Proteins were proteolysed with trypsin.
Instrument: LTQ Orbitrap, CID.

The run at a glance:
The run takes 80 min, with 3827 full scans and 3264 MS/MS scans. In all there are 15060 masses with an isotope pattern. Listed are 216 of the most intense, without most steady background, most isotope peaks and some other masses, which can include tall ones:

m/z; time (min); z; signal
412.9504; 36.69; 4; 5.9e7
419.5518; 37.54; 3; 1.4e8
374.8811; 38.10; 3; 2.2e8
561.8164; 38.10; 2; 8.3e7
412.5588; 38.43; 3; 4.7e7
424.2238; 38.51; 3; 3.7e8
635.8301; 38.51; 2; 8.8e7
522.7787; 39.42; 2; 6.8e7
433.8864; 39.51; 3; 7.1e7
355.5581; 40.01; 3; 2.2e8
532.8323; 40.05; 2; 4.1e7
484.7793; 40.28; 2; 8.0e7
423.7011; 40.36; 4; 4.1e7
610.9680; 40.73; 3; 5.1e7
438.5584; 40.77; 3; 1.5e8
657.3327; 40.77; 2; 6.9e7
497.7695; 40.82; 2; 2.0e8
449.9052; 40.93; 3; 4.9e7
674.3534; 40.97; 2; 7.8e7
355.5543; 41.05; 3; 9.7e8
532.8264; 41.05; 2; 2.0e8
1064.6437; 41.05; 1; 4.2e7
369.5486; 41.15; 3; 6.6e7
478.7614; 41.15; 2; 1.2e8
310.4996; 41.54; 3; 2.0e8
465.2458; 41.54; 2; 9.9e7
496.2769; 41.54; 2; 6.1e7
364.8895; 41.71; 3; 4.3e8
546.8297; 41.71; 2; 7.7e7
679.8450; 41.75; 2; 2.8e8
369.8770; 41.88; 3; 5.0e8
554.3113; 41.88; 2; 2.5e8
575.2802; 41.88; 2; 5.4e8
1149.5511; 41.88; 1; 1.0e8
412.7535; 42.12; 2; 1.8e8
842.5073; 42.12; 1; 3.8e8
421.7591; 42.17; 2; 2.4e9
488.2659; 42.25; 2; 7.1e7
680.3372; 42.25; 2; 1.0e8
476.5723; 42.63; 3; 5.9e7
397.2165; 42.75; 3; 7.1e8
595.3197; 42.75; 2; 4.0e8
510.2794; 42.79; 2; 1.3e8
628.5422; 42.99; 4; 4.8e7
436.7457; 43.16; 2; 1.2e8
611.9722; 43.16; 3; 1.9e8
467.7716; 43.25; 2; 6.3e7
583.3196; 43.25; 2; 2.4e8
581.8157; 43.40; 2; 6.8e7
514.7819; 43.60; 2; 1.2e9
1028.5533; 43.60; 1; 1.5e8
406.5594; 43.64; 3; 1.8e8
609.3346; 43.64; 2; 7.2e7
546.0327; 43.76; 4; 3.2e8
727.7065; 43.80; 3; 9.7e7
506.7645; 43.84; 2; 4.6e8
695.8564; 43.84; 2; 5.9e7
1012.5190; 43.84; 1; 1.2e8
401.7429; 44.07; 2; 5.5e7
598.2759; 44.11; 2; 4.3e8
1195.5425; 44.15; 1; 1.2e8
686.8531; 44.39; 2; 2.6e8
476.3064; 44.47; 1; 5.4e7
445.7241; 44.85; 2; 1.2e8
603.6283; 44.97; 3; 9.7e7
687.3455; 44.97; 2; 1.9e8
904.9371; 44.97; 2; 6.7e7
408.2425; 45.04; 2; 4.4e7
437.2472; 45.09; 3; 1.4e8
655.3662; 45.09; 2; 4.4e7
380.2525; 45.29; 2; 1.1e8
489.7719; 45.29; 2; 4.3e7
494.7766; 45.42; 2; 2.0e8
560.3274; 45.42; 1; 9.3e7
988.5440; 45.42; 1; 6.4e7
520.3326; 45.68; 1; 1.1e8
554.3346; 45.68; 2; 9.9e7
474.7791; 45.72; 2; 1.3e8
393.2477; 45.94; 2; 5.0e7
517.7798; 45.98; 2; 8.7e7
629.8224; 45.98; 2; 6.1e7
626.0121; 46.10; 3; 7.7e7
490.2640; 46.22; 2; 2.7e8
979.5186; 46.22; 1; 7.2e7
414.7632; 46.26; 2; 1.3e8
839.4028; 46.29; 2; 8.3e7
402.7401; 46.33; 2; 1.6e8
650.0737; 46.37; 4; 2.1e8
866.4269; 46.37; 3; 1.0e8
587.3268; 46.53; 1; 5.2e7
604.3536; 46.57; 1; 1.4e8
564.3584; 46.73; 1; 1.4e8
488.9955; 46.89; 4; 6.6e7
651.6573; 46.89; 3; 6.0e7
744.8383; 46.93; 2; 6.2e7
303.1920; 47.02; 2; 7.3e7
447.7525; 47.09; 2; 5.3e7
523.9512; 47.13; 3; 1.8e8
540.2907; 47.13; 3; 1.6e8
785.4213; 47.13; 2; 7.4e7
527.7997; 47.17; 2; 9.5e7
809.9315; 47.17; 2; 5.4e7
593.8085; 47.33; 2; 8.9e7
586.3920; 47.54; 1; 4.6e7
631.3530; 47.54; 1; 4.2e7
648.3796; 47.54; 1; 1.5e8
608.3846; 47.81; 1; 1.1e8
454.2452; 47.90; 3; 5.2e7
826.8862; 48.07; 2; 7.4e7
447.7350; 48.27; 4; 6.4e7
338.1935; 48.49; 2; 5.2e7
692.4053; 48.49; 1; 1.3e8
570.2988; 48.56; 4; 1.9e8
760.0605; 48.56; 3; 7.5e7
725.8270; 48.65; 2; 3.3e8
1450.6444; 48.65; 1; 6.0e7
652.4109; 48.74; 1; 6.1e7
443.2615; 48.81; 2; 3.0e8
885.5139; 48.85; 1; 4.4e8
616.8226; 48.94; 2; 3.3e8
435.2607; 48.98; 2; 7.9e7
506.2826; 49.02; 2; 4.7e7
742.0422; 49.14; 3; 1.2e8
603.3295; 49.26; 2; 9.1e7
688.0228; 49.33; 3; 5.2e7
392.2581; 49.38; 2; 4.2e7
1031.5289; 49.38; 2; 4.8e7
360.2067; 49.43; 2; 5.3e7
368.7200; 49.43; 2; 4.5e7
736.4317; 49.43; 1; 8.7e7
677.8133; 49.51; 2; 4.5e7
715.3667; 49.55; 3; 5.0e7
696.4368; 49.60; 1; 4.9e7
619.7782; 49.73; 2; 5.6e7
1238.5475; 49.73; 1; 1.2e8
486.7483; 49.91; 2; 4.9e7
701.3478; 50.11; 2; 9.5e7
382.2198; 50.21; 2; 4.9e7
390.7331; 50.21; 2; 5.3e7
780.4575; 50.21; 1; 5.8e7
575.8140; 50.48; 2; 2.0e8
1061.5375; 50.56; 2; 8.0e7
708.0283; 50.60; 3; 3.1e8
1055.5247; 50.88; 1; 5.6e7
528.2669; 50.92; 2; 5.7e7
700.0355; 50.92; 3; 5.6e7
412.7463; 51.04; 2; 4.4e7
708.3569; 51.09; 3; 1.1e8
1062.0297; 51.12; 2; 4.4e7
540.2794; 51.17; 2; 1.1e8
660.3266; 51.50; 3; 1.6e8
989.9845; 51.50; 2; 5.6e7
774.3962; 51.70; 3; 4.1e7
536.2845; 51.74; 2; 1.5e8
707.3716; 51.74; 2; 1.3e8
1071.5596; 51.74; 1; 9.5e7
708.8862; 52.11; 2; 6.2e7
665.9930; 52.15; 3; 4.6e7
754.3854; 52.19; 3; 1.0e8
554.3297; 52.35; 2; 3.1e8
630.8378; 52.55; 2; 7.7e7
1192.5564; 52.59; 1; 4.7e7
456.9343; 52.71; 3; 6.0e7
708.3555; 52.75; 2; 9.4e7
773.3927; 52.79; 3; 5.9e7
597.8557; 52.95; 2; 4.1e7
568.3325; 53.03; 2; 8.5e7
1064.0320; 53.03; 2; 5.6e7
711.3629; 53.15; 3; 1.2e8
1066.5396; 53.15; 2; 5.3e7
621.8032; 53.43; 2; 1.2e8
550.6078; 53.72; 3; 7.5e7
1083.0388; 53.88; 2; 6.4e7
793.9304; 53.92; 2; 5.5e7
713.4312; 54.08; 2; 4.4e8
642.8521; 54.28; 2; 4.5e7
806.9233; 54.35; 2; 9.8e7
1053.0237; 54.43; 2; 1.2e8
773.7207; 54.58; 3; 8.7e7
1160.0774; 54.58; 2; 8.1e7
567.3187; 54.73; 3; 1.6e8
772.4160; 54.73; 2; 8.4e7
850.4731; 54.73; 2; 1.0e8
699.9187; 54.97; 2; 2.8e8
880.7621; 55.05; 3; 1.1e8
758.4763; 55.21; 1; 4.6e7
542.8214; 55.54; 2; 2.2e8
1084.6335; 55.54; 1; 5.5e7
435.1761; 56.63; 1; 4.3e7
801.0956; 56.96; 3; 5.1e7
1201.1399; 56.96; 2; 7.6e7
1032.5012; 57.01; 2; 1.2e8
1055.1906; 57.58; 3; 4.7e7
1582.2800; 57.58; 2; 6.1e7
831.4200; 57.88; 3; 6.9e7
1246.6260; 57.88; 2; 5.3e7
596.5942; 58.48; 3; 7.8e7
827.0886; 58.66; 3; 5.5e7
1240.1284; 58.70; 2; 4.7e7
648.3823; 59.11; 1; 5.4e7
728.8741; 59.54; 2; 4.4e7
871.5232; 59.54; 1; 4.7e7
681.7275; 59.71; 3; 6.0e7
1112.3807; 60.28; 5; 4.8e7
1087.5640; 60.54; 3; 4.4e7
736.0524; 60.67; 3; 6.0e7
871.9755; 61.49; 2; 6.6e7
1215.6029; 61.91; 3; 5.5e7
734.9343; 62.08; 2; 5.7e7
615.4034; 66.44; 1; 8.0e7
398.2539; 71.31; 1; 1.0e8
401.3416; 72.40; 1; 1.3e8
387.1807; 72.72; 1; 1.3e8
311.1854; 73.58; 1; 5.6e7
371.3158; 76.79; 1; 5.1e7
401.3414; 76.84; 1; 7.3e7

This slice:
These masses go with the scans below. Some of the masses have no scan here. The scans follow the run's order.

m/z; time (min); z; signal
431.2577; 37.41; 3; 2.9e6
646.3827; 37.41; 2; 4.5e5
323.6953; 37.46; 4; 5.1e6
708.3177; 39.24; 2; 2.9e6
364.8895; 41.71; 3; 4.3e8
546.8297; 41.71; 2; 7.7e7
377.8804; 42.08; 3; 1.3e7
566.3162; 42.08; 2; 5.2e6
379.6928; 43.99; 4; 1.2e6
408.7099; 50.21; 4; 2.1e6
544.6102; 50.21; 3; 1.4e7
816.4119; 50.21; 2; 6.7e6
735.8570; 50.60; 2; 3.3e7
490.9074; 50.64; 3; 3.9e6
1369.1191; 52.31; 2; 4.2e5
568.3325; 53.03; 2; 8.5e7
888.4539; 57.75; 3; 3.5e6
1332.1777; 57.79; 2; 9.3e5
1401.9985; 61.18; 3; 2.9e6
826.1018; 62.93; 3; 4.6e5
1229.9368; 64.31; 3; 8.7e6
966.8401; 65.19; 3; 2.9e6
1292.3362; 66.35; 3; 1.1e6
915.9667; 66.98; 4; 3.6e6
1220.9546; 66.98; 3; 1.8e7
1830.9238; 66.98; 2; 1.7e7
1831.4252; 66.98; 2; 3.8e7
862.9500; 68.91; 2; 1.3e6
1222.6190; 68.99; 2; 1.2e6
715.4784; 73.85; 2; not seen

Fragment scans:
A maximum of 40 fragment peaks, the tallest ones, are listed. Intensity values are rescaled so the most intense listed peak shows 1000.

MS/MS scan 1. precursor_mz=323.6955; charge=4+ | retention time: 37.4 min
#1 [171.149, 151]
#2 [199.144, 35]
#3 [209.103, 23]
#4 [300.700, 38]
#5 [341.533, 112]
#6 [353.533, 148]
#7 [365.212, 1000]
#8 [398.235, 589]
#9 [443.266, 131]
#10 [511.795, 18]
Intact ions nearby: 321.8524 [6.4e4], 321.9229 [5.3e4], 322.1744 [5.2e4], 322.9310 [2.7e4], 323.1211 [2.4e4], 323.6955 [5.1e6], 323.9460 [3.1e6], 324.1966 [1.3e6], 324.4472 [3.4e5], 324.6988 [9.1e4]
Peak assignments: 300.700 is y5^2+; 443.266 is y8^2+; 511.795 is y9^2+; 341.533 is y9^3+; 365.212 is y10^3+; 398.235 is y11^3+; 199.144 is b2; 171.149 is a2; 209.103 is internal-AH
Match: VVAHGVEVAVRR (prob. 90%)

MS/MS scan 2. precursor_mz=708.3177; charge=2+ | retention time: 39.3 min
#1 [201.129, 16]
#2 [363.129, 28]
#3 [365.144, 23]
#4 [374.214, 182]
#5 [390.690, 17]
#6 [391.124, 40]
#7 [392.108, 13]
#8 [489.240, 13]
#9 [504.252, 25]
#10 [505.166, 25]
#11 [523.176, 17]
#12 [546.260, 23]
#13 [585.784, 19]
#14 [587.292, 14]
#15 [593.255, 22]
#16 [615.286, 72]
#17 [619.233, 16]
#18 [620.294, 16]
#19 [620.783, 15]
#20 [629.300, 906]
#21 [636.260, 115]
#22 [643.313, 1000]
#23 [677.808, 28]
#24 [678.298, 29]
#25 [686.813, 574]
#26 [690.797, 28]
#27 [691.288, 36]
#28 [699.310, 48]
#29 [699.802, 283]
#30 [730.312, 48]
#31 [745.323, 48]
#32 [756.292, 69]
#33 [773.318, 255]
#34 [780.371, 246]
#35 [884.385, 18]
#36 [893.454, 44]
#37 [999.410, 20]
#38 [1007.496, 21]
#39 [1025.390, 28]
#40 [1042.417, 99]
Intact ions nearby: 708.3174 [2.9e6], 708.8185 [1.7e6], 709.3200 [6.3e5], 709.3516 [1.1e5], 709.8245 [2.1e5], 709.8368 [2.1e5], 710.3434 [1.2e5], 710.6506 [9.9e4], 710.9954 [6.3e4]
Peak assignments: 374.214 is y3; 489.240 is y4; 546.260 is y5; 643.313 is y6; 780.371 is y7; 390.690 is y7^2+; 893.454 is y8; 1007.496 is y9; 504.252 is y9^2+; 585.784 is y10^2+; 629.300 is y11^2+; 523.176 is b4; 636.260 is b5; 773.318 is b6; 1042.417 is b9; 620.294 is y11-H2O^2+; 620.783 is y11-NH3^2+; 391.124 is b3-H2O; 505.166 is b4-H2O; 619.233 is b5-NH3; 756.292 is b6-NH3; 1025.390 is b9-NH3; 745.323 is a6; 699.310 is precursor-H2O^2+; 699.802 is precursor-NH3^2+; 365.144 is internal-SYN
Match: (carb)-DSYNLHPGDAQR (prob. 50%) / none of these (prob. 50%)

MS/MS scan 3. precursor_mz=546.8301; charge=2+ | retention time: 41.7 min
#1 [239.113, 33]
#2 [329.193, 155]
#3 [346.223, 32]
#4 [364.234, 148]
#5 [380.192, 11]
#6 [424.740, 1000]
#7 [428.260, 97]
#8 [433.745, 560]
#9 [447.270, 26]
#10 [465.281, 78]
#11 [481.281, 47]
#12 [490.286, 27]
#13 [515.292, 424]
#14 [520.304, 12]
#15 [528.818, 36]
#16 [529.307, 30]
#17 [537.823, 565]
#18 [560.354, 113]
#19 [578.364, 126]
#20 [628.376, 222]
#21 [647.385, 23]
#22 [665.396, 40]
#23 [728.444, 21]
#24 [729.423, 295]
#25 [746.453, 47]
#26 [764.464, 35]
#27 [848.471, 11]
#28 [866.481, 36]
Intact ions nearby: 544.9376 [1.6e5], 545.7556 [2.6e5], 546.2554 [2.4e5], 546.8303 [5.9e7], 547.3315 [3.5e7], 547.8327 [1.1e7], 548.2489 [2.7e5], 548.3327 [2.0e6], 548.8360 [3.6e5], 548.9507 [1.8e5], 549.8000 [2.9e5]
Peak assignments: nothing assigned
Match: none found

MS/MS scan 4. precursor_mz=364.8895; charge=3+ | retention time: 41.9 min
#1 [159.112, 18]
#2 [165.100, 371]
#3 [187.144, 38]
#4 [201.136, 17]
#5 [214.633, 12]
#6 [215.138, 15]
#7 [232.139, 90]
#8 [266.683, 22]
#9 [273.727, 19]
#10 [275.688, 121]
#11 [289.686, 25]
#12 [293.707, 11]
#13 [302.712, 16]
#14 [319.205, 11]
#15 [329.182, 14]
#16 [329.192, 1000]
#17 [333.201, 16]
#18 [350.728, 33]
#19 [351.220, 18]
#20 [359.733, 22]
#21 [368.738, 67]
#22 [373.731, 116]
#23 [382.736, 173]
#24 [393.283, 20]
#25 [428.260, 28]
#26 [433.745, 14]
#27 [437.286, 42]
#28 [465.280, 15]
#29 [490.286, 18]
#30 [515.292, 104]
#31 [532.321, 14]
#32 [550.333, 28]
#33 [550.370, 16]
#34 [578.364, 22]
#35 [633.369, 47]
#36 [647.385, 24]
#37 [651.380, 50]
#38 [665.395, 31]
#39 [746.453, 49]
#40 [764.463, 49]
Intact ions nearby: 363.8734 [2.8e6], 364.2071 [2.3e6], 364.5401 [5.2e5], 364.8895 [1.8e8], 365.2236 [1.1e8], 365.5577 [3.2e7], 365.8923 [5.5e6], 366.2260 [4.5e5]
Peak assignments: 232.139 is y2; 329.192 is y3; 165.100 is y3^2+; 433.745 is y8^2+; 490.286 is y9^2+; 764.463 is b7; 382.736 is b7^2+; 746.453 is b7-H2O; 373.731 is b7-H2O^2+
Match: LIILHSSPGR (prob. 70%) / none of these (prob. 30%)

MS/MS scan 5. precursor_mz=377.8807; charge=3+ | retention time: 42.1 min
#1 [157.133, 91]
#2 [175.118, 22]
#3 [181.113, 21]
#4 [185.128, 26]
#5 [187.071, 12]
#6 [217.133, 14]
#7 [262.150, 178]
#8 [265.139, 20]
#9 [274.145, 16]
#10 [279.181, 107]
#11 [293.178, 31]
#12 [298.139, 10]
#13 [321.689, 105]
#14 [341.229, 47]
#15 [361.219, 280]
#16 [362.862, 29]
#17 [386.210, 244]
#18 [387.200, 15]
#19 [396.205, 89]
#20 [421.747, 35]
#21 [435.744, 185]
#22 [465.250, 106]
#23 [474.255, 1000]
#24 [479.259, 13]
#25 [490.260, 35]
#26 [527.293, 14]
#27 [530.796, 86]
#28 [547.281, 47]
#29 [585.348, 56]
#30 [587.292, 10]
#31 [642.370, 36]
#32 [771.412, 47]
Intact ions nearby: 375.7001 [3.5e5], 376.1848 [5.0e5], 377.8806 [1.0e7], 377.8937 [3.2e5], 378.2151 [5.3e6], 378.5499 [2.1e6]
Peak assignments: 175.118 is y1; 262.150 is y2; 547.281 is y5; 274.145 is y5^2+; 396.205 is y7^2+; 474.255 is y8^2+; 530.796 is y9^2+; 185.128 is b2; 341.229 is b3; 585.348 is b5; 293.178 is b5^2+; 435.744 is b8^2+; 479.259 is b9^2+; 265.139 is y5-H2O^2+; 387.200 is y7-H2O^2+; 465.250 is y8-H2O^2+; 157.133 is a2
Match: ALRMLPSTSR (prob. 98%)

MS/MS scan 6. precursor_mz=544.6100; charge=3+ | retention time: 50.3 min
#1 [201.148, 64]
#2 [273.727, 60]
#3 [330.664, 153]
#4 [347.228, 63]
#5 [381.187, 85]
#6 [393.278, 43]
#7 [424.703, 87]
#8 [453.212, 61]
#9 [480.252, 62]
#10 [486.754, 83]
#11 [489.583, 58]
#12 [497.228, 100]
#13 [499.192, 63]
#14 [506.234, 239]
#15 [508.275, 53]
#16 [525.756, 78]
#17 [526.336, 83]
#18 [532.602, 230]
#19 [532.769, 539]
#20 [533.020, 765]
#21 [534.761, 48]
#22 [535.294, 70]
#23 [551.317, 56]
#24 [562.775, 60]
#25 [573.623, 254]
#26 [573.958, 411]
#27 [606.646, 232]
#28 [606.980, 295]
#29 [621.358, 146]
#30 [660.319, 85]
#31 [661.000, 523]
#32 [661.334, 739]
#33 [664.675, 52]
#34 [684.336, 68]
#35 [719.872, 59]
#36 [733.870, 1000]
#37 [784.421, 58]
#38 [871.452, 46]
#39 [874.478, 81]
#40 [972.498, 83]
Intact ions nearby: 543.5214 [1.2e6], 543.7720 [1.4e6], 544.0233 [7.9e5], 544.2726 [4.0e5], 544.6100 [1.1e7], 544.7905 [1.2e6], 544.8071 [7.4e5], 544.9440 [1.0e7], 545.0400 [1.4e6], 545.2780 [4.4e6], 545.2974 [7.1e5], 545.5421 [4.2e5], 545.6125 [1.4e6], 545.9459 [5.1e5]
Peak assignments: 508.275 is y4; 621.358 is y5; 784.421 is y6; 871.452 is y7; 972.498 is y8; 486.754 is y8^2+; 660.319 is b6; 330.664 is b6^2+; 381.187 is b7^2+; 424.703 is b8^2+; 506.234 is b9^2+; 562.775 is b10^2+; 684.336 is b12^2+; 733.870 is b13^2+; 497.228 is b9-H2O^2+
Match: THHNAVTSYLKDVF (prob. 99%)

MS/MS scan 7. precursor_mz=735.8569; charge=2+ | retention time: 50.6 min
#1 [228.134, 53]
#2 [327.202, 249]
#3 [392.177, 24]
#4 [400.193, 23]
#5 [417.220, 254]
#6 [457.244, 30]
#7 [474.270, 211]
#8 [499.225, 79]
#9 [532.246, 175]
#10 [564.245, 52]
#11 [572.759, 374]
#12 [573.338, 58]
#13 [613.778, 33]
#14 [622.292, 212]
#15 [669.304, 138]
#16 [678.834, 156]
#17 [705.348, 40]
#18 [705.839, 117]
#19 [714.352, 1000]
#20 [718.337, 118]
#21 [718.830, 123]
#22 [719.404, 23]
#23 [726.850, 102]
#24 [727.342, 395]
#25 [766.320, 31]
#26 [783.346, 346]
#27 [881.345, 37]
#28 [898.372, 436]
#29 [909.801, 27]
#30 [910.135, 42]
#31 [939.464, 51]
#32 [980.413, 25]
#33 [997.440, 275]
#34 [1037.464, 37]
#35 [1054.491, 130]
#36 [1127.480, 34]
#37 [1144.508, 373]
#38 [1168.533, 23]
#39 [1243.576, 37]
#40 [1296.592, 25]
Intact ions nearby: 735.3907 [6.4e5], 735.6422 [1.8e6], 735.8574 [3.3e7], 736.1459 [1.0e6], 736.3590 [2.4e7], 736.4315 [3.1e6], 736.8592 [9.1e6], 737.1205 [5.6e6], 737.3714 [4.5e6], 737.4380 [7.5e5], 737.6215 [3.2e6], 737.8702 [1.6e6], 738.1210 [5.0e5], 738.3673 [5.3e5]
Peak assignments: 417.220 is y3; 532.246 is y4; 669.304 is y5; 783.346 is y6; 392.177 is y6^2+; 898.372 is y7; 997.440 is y8; 499.225 is y8^2+; 1144.508 is y9; 572.759 is y9^2+; 1243.576 is y10; 622.292 is y10^2+; 678.834 is y11^2+; 228.134 is b2; 327.202 is b3; 474.270 is b4; 573.338 is b5; 939.464 is b8; 1054.491 is b9; 1168.533 is b10; 1296.592 is b11; 400.193 is y3-NH3; 766.320 is y6-NH3; 881.345 is y7-NH3; 980.413 is y8-NH3; 1127.480 is y9-NH3; 564.245 is y9-NH3^2+; 613.778 is y10-NH3^2+; 1037.464 is b9-NH3; 726.850 is precursor-H2O^2+; 727.342 is precursor-NH3^2+
Match: (carb)-ALVFVDNHDNQR (prob. 85%) / none of these (prob. 15%)

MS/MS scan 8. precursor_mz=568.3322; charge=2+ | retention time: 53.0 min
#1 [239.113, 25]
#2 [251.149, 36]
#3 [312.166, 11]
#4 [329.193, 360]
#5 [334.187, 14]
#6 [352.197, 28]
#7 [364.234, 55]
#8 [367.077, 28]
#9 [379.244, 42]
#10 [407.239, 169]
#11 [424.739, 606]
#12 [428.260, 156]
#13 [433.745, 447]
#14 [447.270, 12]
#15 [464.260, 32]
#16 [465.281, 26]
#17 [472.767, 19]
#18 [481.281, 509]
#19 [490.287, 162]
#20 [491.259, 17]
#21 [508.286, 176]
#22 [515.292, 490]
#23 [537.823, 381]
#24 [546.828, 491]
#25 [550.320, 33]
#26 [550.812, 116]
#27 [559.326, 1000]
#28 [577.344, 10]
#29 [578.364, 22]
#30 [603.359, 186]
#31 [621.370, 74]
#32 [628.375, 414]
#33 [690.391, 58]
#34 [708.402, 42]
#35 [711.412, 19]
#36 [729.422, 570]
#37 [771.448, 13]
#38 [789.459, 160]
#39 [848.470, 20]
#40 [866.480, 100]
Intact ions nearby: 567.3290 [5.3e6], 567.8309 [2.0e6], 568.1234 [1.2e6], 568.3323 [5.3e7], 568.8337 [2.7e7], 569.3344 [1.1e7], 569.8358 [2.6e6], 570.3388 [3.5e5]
Peak assignments: 729.422 is y7; 866.480 is y8; 433.745 is y8^2+; 407.239 is b4; 464.260 is b5; 711.412 is y7-H2O; 848.470 is y8-H2O; 424.739 is y8-H2O^2+; 379.244 is a4; 559.326 is precursor-H2O^2+
Match: VVAHGVEVAVR (prob. 20%) / (carb)-LIILHSSPGR (prob. 5%) / none of these (prob. 75%)

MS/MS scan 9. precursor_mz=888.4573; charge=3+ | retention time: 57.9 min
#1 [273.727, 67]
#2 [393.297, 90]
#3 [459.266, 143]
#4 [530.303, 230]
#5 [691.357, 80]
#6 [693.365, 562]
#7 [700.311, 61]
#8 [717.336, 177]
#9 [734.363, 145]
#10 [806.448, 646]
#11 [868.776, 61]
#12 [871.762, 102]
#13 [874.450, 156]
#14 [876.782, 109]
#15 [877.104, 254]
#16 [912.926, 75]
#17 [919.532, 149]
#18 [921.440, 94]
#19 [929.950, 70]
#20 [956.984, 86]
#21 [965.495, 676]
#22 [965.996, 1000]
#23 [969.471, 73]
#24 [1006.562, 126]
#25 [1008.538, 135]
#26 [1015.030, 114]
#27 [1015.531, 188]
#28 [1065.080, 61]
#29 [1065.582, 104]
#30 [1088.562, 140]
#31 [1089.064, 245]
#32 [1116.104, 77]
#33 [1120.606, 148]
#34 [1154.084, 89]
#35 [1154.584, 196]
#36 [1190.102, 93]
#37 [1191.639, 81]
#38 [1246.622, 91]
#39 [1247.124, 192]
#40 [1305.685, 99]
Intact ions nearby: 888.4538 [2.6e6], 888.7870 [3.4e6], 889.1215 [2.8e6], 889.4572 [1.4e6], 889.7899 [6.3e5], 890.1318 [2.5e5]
Peak assignments: 459.266 is y4; 530.303 is y5; 693.365 is y6; 806.448 is y7; 919.532 is y8; 1006.562 is y9; 1120.606 is y10; 1191.639 is y11; 1305.685 is y12; 965.495 is y17^2+; 1015.030 is y18^2+; 1088.562 is y19^2+; 1154.084 is y20^2+; 1246.622 is y22^2+; 734.363 is b6; 956.984 is y17-NH3^2+; 717.336 is b6-NH3; 965.996 is y17^2+ M+1; 1015.531 is y18^2+ M+1; 1089.064 is y19^2+ M+1; 1154.584 is y20^2+ M+1; 1247.124 is y22^2+ M+1
Match: (carb)-KNAMFVPHYNLNANSIIYALNGR (prob. 85%) / none of these (prob. 15%)

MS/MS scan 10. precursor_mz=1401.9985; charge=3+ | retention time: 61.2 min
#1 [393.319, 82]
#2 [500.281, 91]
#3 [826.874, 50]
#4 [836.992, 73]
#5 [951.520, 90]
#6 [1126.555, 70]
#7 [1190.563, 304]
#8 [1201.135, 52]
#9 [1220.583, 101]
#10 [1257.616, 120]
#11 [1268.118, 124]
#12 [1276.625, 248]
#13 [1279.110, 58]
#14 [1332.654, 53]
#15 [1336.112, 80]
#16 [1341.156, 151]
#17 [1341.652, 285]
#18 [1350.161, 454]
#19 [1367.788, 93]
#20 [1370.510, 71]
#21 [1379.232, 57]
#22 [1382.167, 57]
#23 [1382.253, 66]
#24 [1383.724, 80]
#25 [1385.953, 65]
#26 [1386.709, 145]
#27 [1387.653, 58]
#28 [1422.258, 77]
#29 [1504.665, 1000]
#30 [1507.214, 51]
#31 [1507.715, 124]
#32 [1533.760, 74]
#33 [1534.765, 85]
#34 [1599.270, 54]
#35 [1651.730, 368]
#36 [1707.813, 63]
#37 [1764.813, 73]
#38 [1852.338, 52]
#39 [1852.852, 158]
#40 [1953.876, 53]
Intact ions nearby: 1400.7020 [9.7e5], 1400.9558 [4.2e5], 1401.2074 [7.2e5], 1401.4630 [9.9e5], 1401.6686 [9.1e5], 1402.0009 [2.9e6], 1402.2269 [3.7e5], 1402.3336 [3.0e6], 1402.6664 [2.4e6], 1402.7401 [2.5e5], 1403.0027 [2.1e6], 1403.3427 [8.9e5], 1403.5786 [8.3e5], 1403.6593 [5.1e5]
Peak assignments: 500.281 is y4; 1190.563 is y10; 1504.665 is y13; 1651.730 is y14; 1764.813 is y15; 1257.616 is b11; 1533.760 is b13; 1276.625 is b23^2+; 1350.161 is b24^2+; 1507.214 is b27^2+; 1852.338 is b33^2+; 1268.118 is b23-NH3^2+; 1341.156 is b24-H2O^2+; 1341.652 is b24-NH3^2+; 1507.715 is b27^2+ M+1; 1534.765 is b13 M+1; 1852.852 is b33^2+ M+1
Match: RPSYTNAPQEIYIQQGSGIFGMIFPGC(cam)PSTFEEPQQK picked at isotope +1 (prob. 25%) / RPSYTNAPQEIYIQ(deam)QGSGIFGMIFPGC(cam)PSTFEEPQQK (prob. 15%) / RPSYTNAPQEIYIQQ(deam)GSGIFGMIFPGC(cam)PSTFEEPQQK (prob. 15%) / none of these (prob. 45%)

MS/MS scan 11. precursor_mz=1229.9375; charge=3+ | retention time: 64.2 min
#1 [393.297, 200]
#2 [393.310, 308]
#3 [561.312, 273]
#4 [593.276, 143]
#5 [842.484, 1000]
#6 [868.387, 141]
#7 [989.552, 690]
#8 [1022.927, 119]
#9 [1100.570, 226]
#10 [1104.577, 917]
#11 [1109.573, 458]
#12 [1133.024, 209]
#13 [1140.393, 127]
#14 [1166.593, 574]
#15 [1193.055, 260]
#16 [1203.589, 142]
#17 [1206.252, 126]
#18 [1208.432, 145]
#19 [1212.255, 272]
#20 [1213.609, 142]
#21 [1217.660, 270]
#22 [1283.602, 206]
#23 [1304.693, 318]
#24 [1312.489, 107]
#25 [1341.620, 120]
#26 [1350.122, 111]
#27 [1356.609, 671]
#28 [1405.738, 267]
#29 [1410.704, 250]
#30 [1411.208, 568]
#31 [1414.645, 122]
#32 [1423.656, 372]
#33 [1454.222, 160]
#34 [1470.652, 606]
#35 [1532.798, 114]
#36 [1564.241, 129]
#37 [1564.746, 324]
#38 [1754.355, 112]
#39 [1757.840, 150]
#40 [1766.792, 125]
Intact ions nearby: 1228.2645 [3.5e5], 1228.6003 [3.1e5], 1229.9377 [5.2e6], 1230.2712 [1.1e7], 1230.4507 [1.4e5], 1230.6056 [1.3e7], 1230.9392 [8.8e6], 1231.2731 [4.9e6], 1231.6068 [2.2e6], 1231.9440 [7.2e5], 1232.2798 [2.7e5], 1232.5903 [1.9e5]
Peak assignments: 561.312 is y4; 842.484 is y7; 989.552 is y8; 1104.577 is y9; 1217.660 is y10; 1304.693 is y11; 1405.738 is y12; 1109.573 is y21^2+; 1166.593 is y22^2+; 1410.704 is y26^2+; 1454.222 is y27^2+; 1754.355 is y33^2+; 593.276 is b5; 868.387 is b8; 1356.609 is b12; 1470.652 is b13; 1766.792 is b16; 1350.122 is b26^2+; 1423.656 is b27^2+; 1564.241 is b30^2+; 1100.570 is y21-H2O^2+; 1133.024 is b22-H2O^2+; 1283.602 is b25-H2O^2+; 1341.620 is b26-NH3^2+; 1414.645 is b27-H2O^2+; 1411.208 is y26^2+ M+1; 1564.746 is b30^2+ M+1
Match: (carb)-HNIGQTSSPDIYNPQAGSVTTATSLDFPALSWLR (prob. 25%) / none of these (prob. 75%)

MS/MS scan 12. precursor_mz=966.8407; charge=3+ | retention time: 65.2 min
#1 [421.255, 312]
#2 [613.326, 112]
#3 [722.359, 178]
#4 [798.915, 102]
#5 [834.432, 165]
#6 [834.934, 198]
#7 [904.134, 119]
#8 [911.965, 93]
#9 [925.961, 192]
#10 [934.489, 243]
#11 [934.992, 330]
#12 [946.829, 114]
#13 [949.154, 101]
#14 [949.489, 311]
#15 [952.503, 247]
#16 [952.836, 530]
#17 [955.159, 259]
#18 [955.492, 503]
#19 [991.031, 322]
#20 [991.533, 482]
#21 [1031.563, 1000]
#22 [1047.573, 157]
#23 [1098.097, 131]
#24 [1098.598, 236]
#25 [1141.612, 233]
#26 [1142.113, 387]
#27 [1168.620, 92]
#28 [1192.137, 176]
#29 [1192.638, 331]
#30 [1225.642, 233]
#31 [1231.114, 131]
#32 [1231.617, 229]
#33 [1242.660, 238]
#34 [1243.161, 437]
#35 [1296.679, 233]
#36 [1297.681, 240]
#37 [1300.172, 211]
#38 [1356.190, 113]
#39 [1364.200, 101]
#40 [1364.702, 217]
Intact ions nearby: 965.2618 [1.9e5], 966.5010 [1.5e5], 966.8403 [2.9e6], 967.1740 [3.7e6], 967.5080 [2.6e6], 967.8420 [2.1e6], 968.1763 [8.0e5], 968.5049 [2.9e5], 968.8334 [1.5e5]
Peak assignments: 421.255 is y3; 722.359 is y5; 1031.563 is y8; 1168.620 is y9; 1225.642 is y10; 613.326 is y10^2+; 1296.679 is y11; 798.915 is y14^2+; 834.432 is y15^2+; 991.031 is y18^2+; 1047.573 is y19^2+; 1098.097 is y20^2+; 1141.612 is y21^2+; 1192.137 is y22^2+; 1242.660 is y23^2+; 1300.172 is y24^2+; 1364.200 is y25^2+; 925.961 is b18-NH3^2+; 1231.114 is b23-NH3^2+; 834.934 is y15^2+ M+1; 991.533 is y18^2+ M+1; 1098.598 is y20^2+ M+1; 1142.113 is y21^2+ M+1; 1192.638 is y22^2+ M+1; 1231.617 is b23-NH3^2+ M+1; 1243.161 is y23^2+ M+1; 1297.681 is y11 M+1; 1364.702 is y25^2+ M+1
Match: (carb)-KQDTTSTIISIASNVAGHPLVWDFVR (prob. 75%) / K(carb)QDTTSTIISIASNVAGHPLVWDFVR (prob. 10%)

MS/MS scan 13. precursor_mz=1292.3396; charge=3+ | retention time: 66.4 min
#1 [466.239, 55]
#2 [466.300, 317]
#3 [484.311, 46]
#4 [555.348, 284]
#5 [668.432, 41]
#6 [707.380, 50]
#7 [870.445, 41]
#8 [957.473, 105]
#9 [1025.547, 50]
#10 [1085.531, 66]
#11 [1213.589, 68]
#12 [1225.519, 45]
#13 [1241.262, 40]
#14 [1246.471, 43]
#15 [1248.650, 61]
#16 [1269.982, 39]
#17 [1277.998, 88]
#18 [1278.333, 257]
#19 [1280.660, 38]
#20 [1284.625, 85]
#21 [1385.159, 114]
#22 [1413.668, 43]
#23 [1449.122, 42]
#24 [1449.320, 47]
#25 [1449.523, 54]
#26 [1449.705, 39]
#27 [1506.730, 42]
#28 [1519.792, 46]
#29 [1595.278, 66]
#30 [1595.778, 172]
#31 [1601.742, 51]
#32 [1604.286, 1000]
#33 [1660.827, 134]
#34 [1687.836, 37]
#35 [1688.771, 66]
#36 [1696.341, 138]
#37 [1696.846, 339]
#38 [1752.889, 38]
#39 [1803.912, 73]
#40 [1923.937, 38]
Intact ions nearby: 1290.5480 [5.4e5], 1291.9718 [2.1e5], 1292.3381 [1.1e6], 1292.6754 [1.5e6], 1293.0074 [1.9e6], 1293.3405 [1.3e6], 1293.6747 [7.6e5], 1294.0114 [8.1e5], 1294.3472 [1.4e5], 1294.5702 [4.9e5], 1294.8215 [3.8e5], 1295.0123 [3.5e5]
Peak assignments: 466.239 is y4; 707.380 is y6; 870.445 is y7; 957.473 is y8; 1085.531 is y9; 1213.589 is y10; 1284.625 is y11; 1413.668 is y12; 1601.742 is y14; 1688.771 is y15; 1385.159 is y24^2+; 1604.286 is y28^2+; 1660.827 is y29^2+; 1696.341 is y30^2+; 1752.889 is y31^2+; 484.311 is b4; 555.348 is b5; 668.432 is b6; 1595.278 is y28-H2O^2+; 1595.778 is y28-NH3^2+; 1687.836 is y30-NH3^2+; 466.300 is b4-H2O; 1696.846 is y30^2+ M+1
Match: (carb)-LITLAIPVNKPGRFESFFLSSTEAQQSYLQGFSR (prob. 40%) / none of these (prob. 60%)

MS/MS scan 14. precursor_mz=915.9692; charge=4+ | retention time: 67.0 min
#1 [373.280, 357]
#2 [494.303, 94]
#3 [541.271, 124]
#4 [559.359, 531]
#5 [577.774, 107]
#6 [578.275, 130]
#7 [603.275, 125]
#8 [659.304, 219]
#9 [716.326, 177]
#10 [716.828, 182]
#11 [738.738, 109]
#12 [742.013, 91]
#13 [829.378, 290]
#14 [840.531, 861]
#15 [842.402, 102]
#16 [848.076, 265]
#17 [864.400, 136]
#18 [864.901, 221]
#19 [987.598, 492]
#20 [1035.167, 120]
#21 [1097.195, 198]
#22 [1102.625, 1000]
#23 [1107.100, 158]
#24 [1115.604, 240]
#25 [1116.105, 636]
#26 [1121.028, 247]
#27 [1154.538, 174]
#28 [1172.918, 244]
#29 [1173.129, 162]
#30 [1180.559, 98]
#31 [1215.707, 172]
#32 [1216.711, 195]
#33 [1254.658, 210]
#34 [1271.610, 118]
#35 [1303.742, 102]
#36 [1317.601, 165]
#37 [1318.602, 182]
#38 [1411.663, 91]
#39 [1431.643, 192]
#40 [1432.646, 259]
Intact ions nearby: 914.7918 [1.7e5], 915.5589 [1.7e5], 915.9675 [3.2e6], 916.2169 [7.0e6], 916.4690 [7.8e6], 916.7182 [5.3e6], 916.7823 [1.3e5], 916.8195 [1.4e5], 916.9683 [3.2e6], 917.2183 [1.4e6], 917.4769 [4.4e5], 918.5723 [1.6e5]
Peak assignments: 373.280 is y3; 559.359 is y4; 840.531 is y7; 987.598 is y8; 494.303 is y8^2+; 1102.625 is y9; 1215.707 is y10; 1115.604 is y21^2+; 541.271 is b5; 829.378 is b8; 1154.538 is b11; 1317.601 is b12; 1431.643 is b13; 1107.100 is y21-NH3^2+; 603.275 is internal-PDIYN; 1216.711 is y10 M+1; 1318.602 is b12 M+1; 1432.646 is b13 M+1
Match: QNIGQNSSPDIYNPQAGSITTATSLDFPALWLLK (prob. 90%)

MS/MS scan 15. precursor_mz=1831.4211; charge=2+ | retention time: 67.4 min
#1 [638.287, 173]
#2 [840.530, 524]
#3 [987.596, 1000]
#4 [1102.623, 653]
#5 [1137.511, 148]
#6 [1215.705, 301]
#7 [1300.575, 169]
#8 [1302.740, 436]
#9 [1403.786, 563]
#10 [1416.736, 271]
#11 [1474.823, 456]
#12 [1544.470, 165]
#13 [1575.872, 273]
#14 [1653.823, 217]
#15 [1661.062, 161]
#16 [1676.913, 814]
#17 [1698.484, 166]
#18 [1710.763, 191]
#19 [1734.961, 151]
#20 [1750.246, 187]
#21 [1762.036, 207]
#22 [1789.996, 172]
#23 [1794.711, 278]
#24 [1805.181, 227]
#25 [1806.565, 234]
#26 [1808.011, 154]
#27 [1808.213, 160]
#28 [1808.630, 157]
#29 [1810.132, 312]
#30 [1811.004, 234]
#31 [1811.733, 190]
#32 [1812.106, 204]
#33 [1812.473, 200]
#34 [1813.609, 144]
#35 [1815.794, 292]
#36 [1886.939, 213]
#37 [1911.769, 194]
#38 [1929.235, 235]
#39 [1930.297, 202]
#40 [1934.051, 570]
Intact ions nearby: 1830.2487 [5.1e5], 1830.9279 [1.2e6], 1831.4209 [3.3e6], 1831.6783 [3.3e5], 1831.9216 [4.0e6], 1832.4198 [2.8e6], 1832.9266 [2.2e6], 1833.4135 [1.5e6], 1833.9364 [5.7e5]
Peak assignments: 840.530 is y7; 987.596 is y8; 1102.623 is y9; 1215.705 is y10; 1302.740 is y11; 1403.786 is y12; 1474.823 is y13; 1575.872 is y14; 1676.913 is y15; 1789.996 is y16; 1934.051 is y18; 1416.736 is y26^2+; 1653.823 is y31^2+; 638.287 is b6-H2O; 1137.511 is b11-H2O; 1300.575 is b12-H2O; 1710.763 is b16-H2O
Match: QNIGQN(deam)SSPDIYNPQAGSITTATSLDFPALWLLK (prob. 30%) / Q(deam)NIGQNSSPDIYNPQAGSITTATSLDFPALWLLK (prob. 20%) / QNIGQ(deam)NSSPDIYNPQAGSITTATSLDFPALWLLK (prob. 15%) / QN(deam)IGQNSSPDIYNPQAGSITTATSLDFPALWLLK (prob. 10%) / none of these (prob. 25%)

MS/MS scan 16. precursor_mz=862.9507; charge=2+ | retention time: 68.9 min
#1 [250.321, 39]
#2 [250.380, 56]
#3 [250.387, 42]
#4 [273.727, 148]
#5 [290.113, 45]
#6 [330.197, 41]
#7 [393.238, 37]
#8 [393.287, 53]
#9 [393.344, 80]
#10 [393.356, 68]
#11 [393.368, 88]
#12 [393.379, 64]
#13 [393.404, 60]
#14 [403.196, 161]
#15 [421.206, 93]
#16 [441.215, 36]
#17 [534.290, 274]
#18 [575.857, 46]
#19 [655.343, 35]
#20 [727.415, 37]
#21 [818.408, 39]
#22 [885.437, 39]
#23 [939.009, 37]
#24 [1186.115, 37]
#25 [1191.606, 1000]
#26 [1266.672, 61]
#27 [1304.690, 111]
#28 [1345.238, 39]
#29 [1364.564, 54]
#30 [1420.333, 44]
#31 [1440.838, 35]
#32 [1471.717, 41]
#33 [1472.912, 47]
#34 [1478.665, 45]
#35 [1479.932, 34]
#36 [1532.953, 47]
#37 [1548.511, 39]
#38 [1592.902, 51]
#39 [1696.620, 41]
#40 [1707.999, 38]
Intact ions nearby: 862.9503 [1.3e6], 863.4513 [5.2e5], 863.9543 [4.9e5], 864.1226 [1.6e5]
Peak assignments: 441.215 is y3; 655.343 is y5; 818.408 is y6; 1191.606 is y9; 1304.690 is y10; 421.206 is b3; 534.290 is b4; 290.113 is b2-H2O; 403.196 is b3-H2O; 1266.672 is b10-H2O
Match: (carb)-YTLLPYLYTLMYK (prob. 40%) / none of these (prob. 60%)

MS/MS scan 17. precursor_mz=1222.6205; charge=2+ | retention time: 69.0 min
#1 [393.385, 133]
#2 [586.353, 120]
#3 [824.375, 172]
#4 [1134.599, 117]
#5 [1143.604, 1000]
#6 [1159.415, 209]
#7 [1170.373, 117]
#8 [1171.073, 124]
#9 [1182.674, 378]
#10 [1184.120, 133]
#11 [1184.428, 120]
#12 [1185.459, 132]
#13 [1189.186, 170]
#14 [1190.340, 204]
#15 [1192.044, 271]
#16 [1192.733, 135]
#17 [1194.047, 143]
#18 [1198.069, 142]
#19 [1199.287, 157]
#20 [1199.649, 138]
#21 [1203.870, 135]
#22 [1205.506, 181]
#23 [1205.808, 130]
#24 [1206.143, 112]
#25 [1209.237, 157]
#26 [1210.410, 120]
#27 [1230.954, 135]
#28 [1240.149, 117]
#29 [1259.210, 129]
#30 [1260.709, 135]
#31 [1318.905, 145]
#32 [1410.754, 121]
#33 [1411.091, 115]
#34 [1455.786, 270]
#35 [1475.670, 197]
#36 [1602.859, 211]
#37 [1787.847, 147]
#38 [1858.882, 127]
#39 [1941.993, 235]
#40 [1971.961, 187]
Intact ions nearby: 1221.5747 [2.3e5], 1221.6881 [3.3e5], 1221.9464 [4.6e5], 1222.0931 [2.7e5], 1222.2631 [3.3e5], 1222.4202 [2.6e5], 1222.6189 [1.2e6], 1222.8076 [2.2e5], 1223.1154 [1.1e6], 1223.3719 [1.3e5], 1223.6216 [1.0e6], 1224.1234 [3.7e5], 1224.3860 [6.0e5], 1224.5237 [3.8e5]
Peak assignments: 586.353 is y5; 1182.674 is y11; 1455.786 is y13; 1602.859 is y14; 1143.604 is y21^2+; 1475.670 is b13; 1787.847 is b16; 1858.882 is b17; 1971.961 is b18; 1134.599 is y21-H2O^2+; 824.375 is b8-H2O
Match: (carb)-DPESVLSAFSWNVLQAALQTPK (prob. 35%) / none of these (prob. 65%)

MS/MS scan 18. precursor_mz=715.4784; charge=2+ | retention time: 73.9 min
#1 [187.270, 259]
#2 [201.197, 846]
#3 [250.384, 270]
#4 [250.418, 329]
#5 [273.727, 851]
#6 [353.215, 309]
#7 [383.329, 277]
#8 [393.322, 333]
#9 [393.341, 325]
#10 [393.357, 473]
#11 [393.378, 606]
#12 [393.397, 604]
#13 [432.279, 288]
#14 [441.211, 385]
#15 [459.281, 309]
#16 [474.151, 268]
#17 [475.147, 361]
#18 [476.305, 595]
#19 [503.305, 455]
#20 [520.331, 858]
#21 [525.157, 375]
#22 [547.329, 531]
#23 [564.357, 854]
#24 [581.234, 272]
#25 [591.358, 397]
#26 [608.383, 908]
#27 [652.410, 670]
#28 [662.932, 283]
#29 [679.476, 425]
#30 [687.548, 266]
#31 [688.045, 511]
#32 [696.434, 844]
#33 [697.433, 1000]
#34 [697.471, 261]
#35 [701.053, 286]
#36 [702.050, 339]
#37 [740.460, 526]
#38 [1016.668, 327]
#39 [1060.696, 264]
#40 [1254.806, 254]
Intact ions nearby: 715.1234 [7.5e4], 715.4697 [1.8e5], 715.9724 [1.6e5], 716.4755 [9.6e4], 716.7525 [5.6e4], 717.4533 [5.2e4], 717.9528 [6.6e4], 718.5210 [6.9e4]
Peak assignments: nothing assigned
Match: unassigned

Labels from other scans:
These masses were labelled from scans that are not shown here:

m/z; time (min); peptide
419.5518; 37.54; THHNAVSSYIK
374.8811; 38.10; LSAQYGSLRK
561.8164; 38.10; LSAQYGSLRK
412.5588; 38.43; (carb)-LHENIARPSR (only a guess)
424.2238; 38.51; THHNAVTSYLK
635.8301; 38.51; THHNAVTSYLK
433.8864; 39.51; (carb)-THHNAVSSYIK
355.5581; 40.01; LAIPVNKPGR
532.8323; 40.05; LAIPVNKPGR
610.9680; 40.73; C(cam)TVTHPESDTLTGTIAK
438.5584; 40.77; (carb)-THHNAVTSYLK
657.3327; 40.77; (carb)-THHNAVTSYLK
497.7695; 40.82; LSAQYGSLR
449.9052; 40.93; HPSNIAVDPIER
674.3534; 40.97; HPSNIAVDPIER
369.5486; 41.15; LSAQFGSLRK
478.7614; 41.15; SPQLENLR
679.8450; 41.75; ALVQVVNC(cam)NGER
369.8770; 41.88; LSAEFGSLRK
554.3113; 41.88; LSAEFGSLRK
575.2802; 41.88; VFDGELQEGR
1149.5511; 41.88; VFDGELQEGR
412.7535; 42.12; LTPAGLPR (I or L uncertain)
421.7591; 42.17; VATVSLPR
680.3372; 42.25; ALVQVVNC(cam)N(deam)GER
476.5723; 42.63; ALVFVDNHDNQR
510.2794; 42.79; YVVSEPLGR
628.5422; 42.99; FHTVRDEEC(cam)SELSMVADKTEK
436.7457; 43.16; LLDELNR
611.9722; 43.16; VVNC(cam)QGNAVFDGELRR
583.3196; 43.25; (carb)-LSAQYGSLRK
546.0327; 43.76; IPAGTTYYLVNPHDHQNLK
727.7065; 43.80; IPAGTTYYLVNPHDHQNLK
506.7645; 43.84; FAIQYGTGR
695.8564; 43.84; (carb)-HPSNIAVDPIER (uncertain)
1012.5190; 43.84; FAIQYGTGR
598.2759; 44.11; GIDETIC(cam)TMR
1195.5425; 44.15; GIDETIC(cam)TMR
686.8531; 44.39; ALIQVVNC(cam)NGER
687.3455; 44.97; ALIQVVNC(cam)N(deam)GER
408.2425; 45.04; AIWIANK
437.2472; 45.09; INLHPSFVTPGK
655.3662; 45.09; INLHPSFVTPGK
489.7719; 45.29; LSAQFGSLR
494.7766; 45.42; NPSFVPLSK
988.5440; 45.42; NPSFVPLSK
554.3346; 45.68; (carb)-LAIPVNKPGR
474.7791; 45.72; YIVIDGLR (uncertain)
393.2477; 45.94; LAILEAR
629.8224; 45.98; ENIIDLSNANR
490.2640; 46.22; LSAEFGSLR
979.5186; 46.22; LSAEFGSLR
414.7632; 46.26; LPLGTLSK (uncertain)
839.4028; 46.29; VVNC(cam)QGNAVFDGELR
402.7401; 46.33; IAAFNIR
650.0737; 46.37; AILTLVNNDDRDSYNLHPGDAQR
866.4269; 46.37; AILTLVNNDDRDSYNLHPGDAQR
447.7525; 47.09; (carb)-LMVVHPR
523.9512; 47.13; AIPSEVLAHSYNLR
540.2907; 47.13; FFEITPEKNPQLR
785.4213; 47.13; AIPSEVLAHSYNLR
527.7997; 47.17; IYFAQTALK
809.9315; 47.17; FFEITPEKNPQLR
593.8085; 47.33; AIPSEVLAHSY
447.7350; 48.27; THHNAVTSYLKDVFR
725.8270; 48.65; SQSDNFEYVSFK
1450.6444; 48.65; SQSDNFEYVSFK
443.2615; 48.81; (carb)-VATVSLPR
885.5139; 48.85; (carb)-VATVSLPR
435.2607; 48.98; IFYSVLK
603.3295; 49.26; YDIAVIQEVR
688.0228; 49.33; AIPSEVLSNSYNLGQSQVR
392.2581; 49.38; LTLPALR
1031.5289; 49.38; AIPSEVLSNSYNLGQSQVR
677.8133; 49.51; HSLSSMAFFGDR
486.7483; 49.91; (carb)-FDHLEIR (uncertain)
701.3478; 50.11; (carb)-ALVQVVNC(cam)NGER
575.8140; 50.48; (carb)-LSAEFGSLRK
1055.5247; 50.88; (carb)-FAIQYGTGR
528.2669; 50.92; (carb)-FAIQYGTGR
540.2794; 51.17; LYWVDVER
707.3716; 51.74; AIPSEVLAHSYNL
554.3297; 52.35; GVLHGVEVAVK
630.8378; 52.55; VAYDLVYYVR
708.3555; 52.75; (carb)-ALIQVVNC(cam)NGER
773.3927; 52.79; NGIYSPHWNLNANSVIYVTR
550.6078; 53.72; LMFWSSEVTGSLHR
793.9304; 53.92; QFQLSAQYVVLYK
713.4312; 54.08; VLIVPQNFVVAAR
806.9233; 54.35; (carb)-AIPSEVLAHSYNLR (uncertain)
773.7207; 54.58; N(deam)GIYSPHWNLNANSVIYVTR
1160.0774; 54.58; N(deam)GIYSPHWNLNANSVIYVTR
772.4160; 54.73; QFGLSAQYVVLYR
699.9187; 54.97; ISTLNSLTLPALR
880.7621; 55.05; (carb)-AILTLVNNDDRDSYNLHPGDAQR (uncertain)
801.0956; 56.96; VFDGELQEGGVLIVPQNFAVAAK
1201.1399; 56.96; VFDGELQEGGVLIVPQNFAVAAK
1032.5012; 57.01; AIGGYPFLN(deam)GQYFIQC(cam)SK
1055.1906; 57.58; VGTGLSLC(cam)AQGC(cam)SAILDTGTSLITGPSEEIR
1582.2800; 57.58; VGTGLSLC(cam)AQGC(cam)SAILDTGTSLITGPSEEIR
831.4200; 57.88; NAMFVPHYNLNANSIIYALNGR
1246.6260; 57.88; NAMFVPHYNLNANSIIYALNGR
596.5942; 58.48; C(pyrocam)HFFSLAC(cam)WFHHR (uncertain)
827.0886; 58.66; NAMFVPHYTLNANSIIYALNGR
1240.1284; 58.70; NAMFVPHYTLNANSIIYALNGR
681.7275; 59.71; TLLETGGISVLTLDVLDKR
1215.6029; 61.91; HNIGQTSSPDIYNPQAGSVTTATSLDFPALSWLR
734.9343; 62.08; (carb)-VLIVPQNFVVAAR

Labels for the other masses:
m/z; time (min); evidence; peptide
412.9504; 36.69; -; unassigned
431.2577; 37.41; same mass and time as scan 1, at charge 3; VVAHGVEVAVRR
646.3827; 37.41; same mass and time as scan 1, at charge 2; VVAHGVEVAVRR
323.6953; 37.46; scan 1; VVAHGVEVAVRR
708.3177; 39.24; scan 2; (carb)-DSYNLHPGDAQR (uncertain)
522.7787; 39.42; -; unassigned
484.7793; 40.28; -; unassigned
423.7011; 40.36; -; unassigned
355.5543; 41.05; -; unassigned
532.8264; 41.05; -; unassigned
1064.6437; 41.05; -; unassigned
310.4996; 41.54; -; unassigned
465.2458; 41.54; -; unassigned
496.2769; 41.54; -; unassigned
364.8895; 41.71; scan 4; LIILHSSPGR (uncertain)
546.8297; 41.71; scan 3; unassigned
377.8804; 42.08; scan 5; ALRMLPSTSR
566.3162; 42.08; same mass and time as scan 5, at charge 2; ALRMLPSTSR
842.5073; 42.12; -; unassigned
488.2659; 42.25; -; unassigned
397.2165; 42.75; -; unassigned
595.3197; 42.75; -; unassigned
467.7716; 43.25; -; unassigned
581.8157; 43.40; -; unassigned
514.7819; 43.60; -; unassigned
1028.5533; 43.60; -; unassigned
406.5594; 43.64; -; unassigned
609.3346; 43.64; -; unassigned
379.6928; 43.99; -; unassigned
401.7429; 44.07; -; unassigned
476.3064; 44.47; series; probably an ethoxylated polymer, one of a series with steps of C2H4O
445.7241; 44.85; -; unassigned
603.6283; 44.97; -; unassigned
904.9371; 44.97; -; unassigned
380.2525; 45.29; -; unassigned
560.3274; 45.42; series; probably an ethoxylated polymer, one of a series with steps of C2H4O
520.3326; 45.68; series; probably an ethoxylated polymer, one of a series with steps of C2H4O
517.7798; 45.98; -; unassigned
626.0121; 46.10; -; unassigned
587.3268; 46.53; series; probably an ethoxylated polymer, one of a series with steps of C2H4O
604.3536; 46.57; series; probably an ethoxylated polymer, one of a series with steps of C2H4O
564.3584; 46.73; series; probably an ethoxylated polymer, one of a series with steps of C2H4O
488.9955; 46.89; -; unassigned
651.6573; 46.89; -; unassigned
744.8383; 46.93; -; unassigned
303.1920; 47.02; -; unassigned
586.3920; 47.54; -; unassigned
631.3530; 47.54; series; probably an ethoxylated polymer, one of a series with steps of C2H4O
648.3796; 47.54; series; probably an ethoxylated polymer, one of a series with steps of C2H4O
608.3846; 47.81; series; probably an ethoxylated polymer, one of a series with steps of C2H4O
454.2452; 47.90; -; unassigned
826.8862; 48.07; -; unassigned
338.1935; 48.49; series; probably an ethoxylated polymer, one of a series with steps of C2H4O
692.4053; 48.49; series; probably an ethoxylated polymer, one of a series with steps of C2H4O
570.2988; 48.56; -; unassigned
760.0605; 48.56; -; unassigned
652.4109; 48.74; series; probably an ethoxylated polymer, one of a series with steps of C2H4O
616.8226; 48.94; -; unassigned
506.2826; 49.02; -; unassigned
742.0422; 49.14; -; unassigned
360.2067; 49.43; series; probably an ethoxylated polymer, one of a series with steps of C2H4O
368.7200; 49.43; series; probably an ethoxylated polymer, one of a series with steps of C2H4O
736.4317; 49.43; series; probably an ethoxylated polymer, one of a series with steps of C2H4O
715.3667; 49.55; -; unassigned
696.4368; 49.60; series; probably an ethoxylated polymer, one of a series with steps of C2H4O
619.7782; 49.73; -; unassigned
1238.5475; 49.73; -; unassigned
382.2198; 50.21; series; probably an ethoxylated polymer, one of a series with steps of C2H4O
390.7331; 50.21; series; probably an ethoxylated polymer, one of a series with steps of C2H4O
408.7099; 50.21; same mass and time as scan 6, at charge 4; THHNAVTSYLKDVF
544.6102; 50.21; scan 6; THHNAVTSYLKDVF
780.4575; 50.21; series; probably an ethoxylated polymer, one of a series with steps of C2H4O
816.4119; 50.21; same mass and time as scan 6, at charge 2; THHNAVTSYLKDVF
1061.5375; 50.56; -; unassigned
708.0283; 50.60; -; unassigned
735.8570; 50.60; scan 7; (carb)-ALVFVDNHDNQR
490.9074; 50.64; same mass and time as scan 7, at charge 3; (carb)-ALVFVDNHDNQR
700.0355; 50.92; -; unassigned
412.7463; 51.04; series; probably an ethoxylated polymer, one of a series with steps of C2H4O
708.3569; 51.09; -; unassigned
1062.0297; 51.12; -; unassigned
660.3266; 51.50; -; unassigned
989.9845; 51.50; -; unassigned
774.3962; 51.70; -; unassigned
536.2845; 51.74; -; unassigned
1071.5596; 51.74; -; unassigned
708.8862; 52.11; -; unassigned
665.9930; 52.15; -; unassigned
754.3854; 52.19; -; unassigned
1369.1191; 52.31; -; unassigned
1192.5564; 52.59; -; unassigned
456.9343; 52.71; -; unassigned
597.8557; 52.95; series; probably an ethoxylated polymer, one of a series with steps of C2H4O
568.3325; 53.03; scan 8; VVAHGVEVAVR (only a guess)
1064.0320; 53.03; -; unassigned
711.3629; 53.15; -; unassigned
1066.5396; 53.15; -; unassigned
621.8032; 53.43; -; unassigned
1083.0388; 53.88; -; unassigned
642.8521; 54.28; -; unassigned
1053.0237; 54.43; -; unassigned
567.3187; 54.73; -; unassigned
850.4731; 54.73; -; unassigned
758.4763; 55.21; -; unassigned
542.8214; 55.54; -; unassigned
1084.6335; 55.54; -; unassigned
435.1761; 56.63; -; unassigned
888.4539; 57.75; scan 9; (carb)-KNAMFVPHYNLNANSIIYALNGR
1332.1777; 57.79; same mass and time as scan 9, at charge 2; (carb)-KNAMFVPHYNLNANSIIYALNGR
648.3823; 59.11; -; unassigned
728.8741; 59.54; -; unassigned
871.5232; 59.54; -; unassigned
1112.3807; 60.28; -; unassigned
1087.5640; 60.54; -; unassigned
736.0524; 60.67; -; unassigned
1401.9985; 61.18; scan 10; RPSYTNAPQEIYIQQGSGIFGMIFPGC(cam)PSTFEEPQQK picked at isotope +1 (only a guess)
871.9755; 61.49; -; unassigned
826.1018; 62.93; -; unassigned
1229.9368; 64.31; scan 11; (carb)-HNIGQTSSPDIYNPQAGSVTTATSLDFPALSWLR (only a guess)
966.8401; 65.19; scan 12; (carb)-KQDTTSTIISIASNVAGHPLVWDFVR (site uncertain)
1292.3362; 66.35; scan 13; (carb)-LITLAIPVNKPGRFESFFLSSTEAQQSYLQGFSR (only a guess)
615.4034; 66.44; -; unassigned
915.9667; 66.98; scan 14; QNIGQNSSPDIYNPQAGSITTATSLDFPALWLLK
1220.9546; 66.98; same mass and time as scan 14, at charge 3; QNIGQNSSPDIYNPQAGSITTATSLDFPALWLLK
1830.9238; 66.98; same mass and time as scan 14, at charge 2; QNIGQNSSPDIYNPQAGSITTATSLDFPALWLLK
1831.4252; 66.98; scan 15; QNIGQN(deam)SSPDIYNPQAGSITTATSLDFPALWLLK (site uncertain)
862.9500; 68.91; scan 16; (carb)-YTLLPYLYTLMYK (only a guess)
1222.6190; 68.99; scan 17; (carb)-DPESVLSAFSWNVLQAALQTPK (only a guess)
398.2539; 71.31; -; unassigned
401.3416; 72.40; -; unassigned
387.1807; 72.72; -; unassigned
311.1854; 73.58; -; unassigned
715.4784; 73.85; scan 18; unassigned
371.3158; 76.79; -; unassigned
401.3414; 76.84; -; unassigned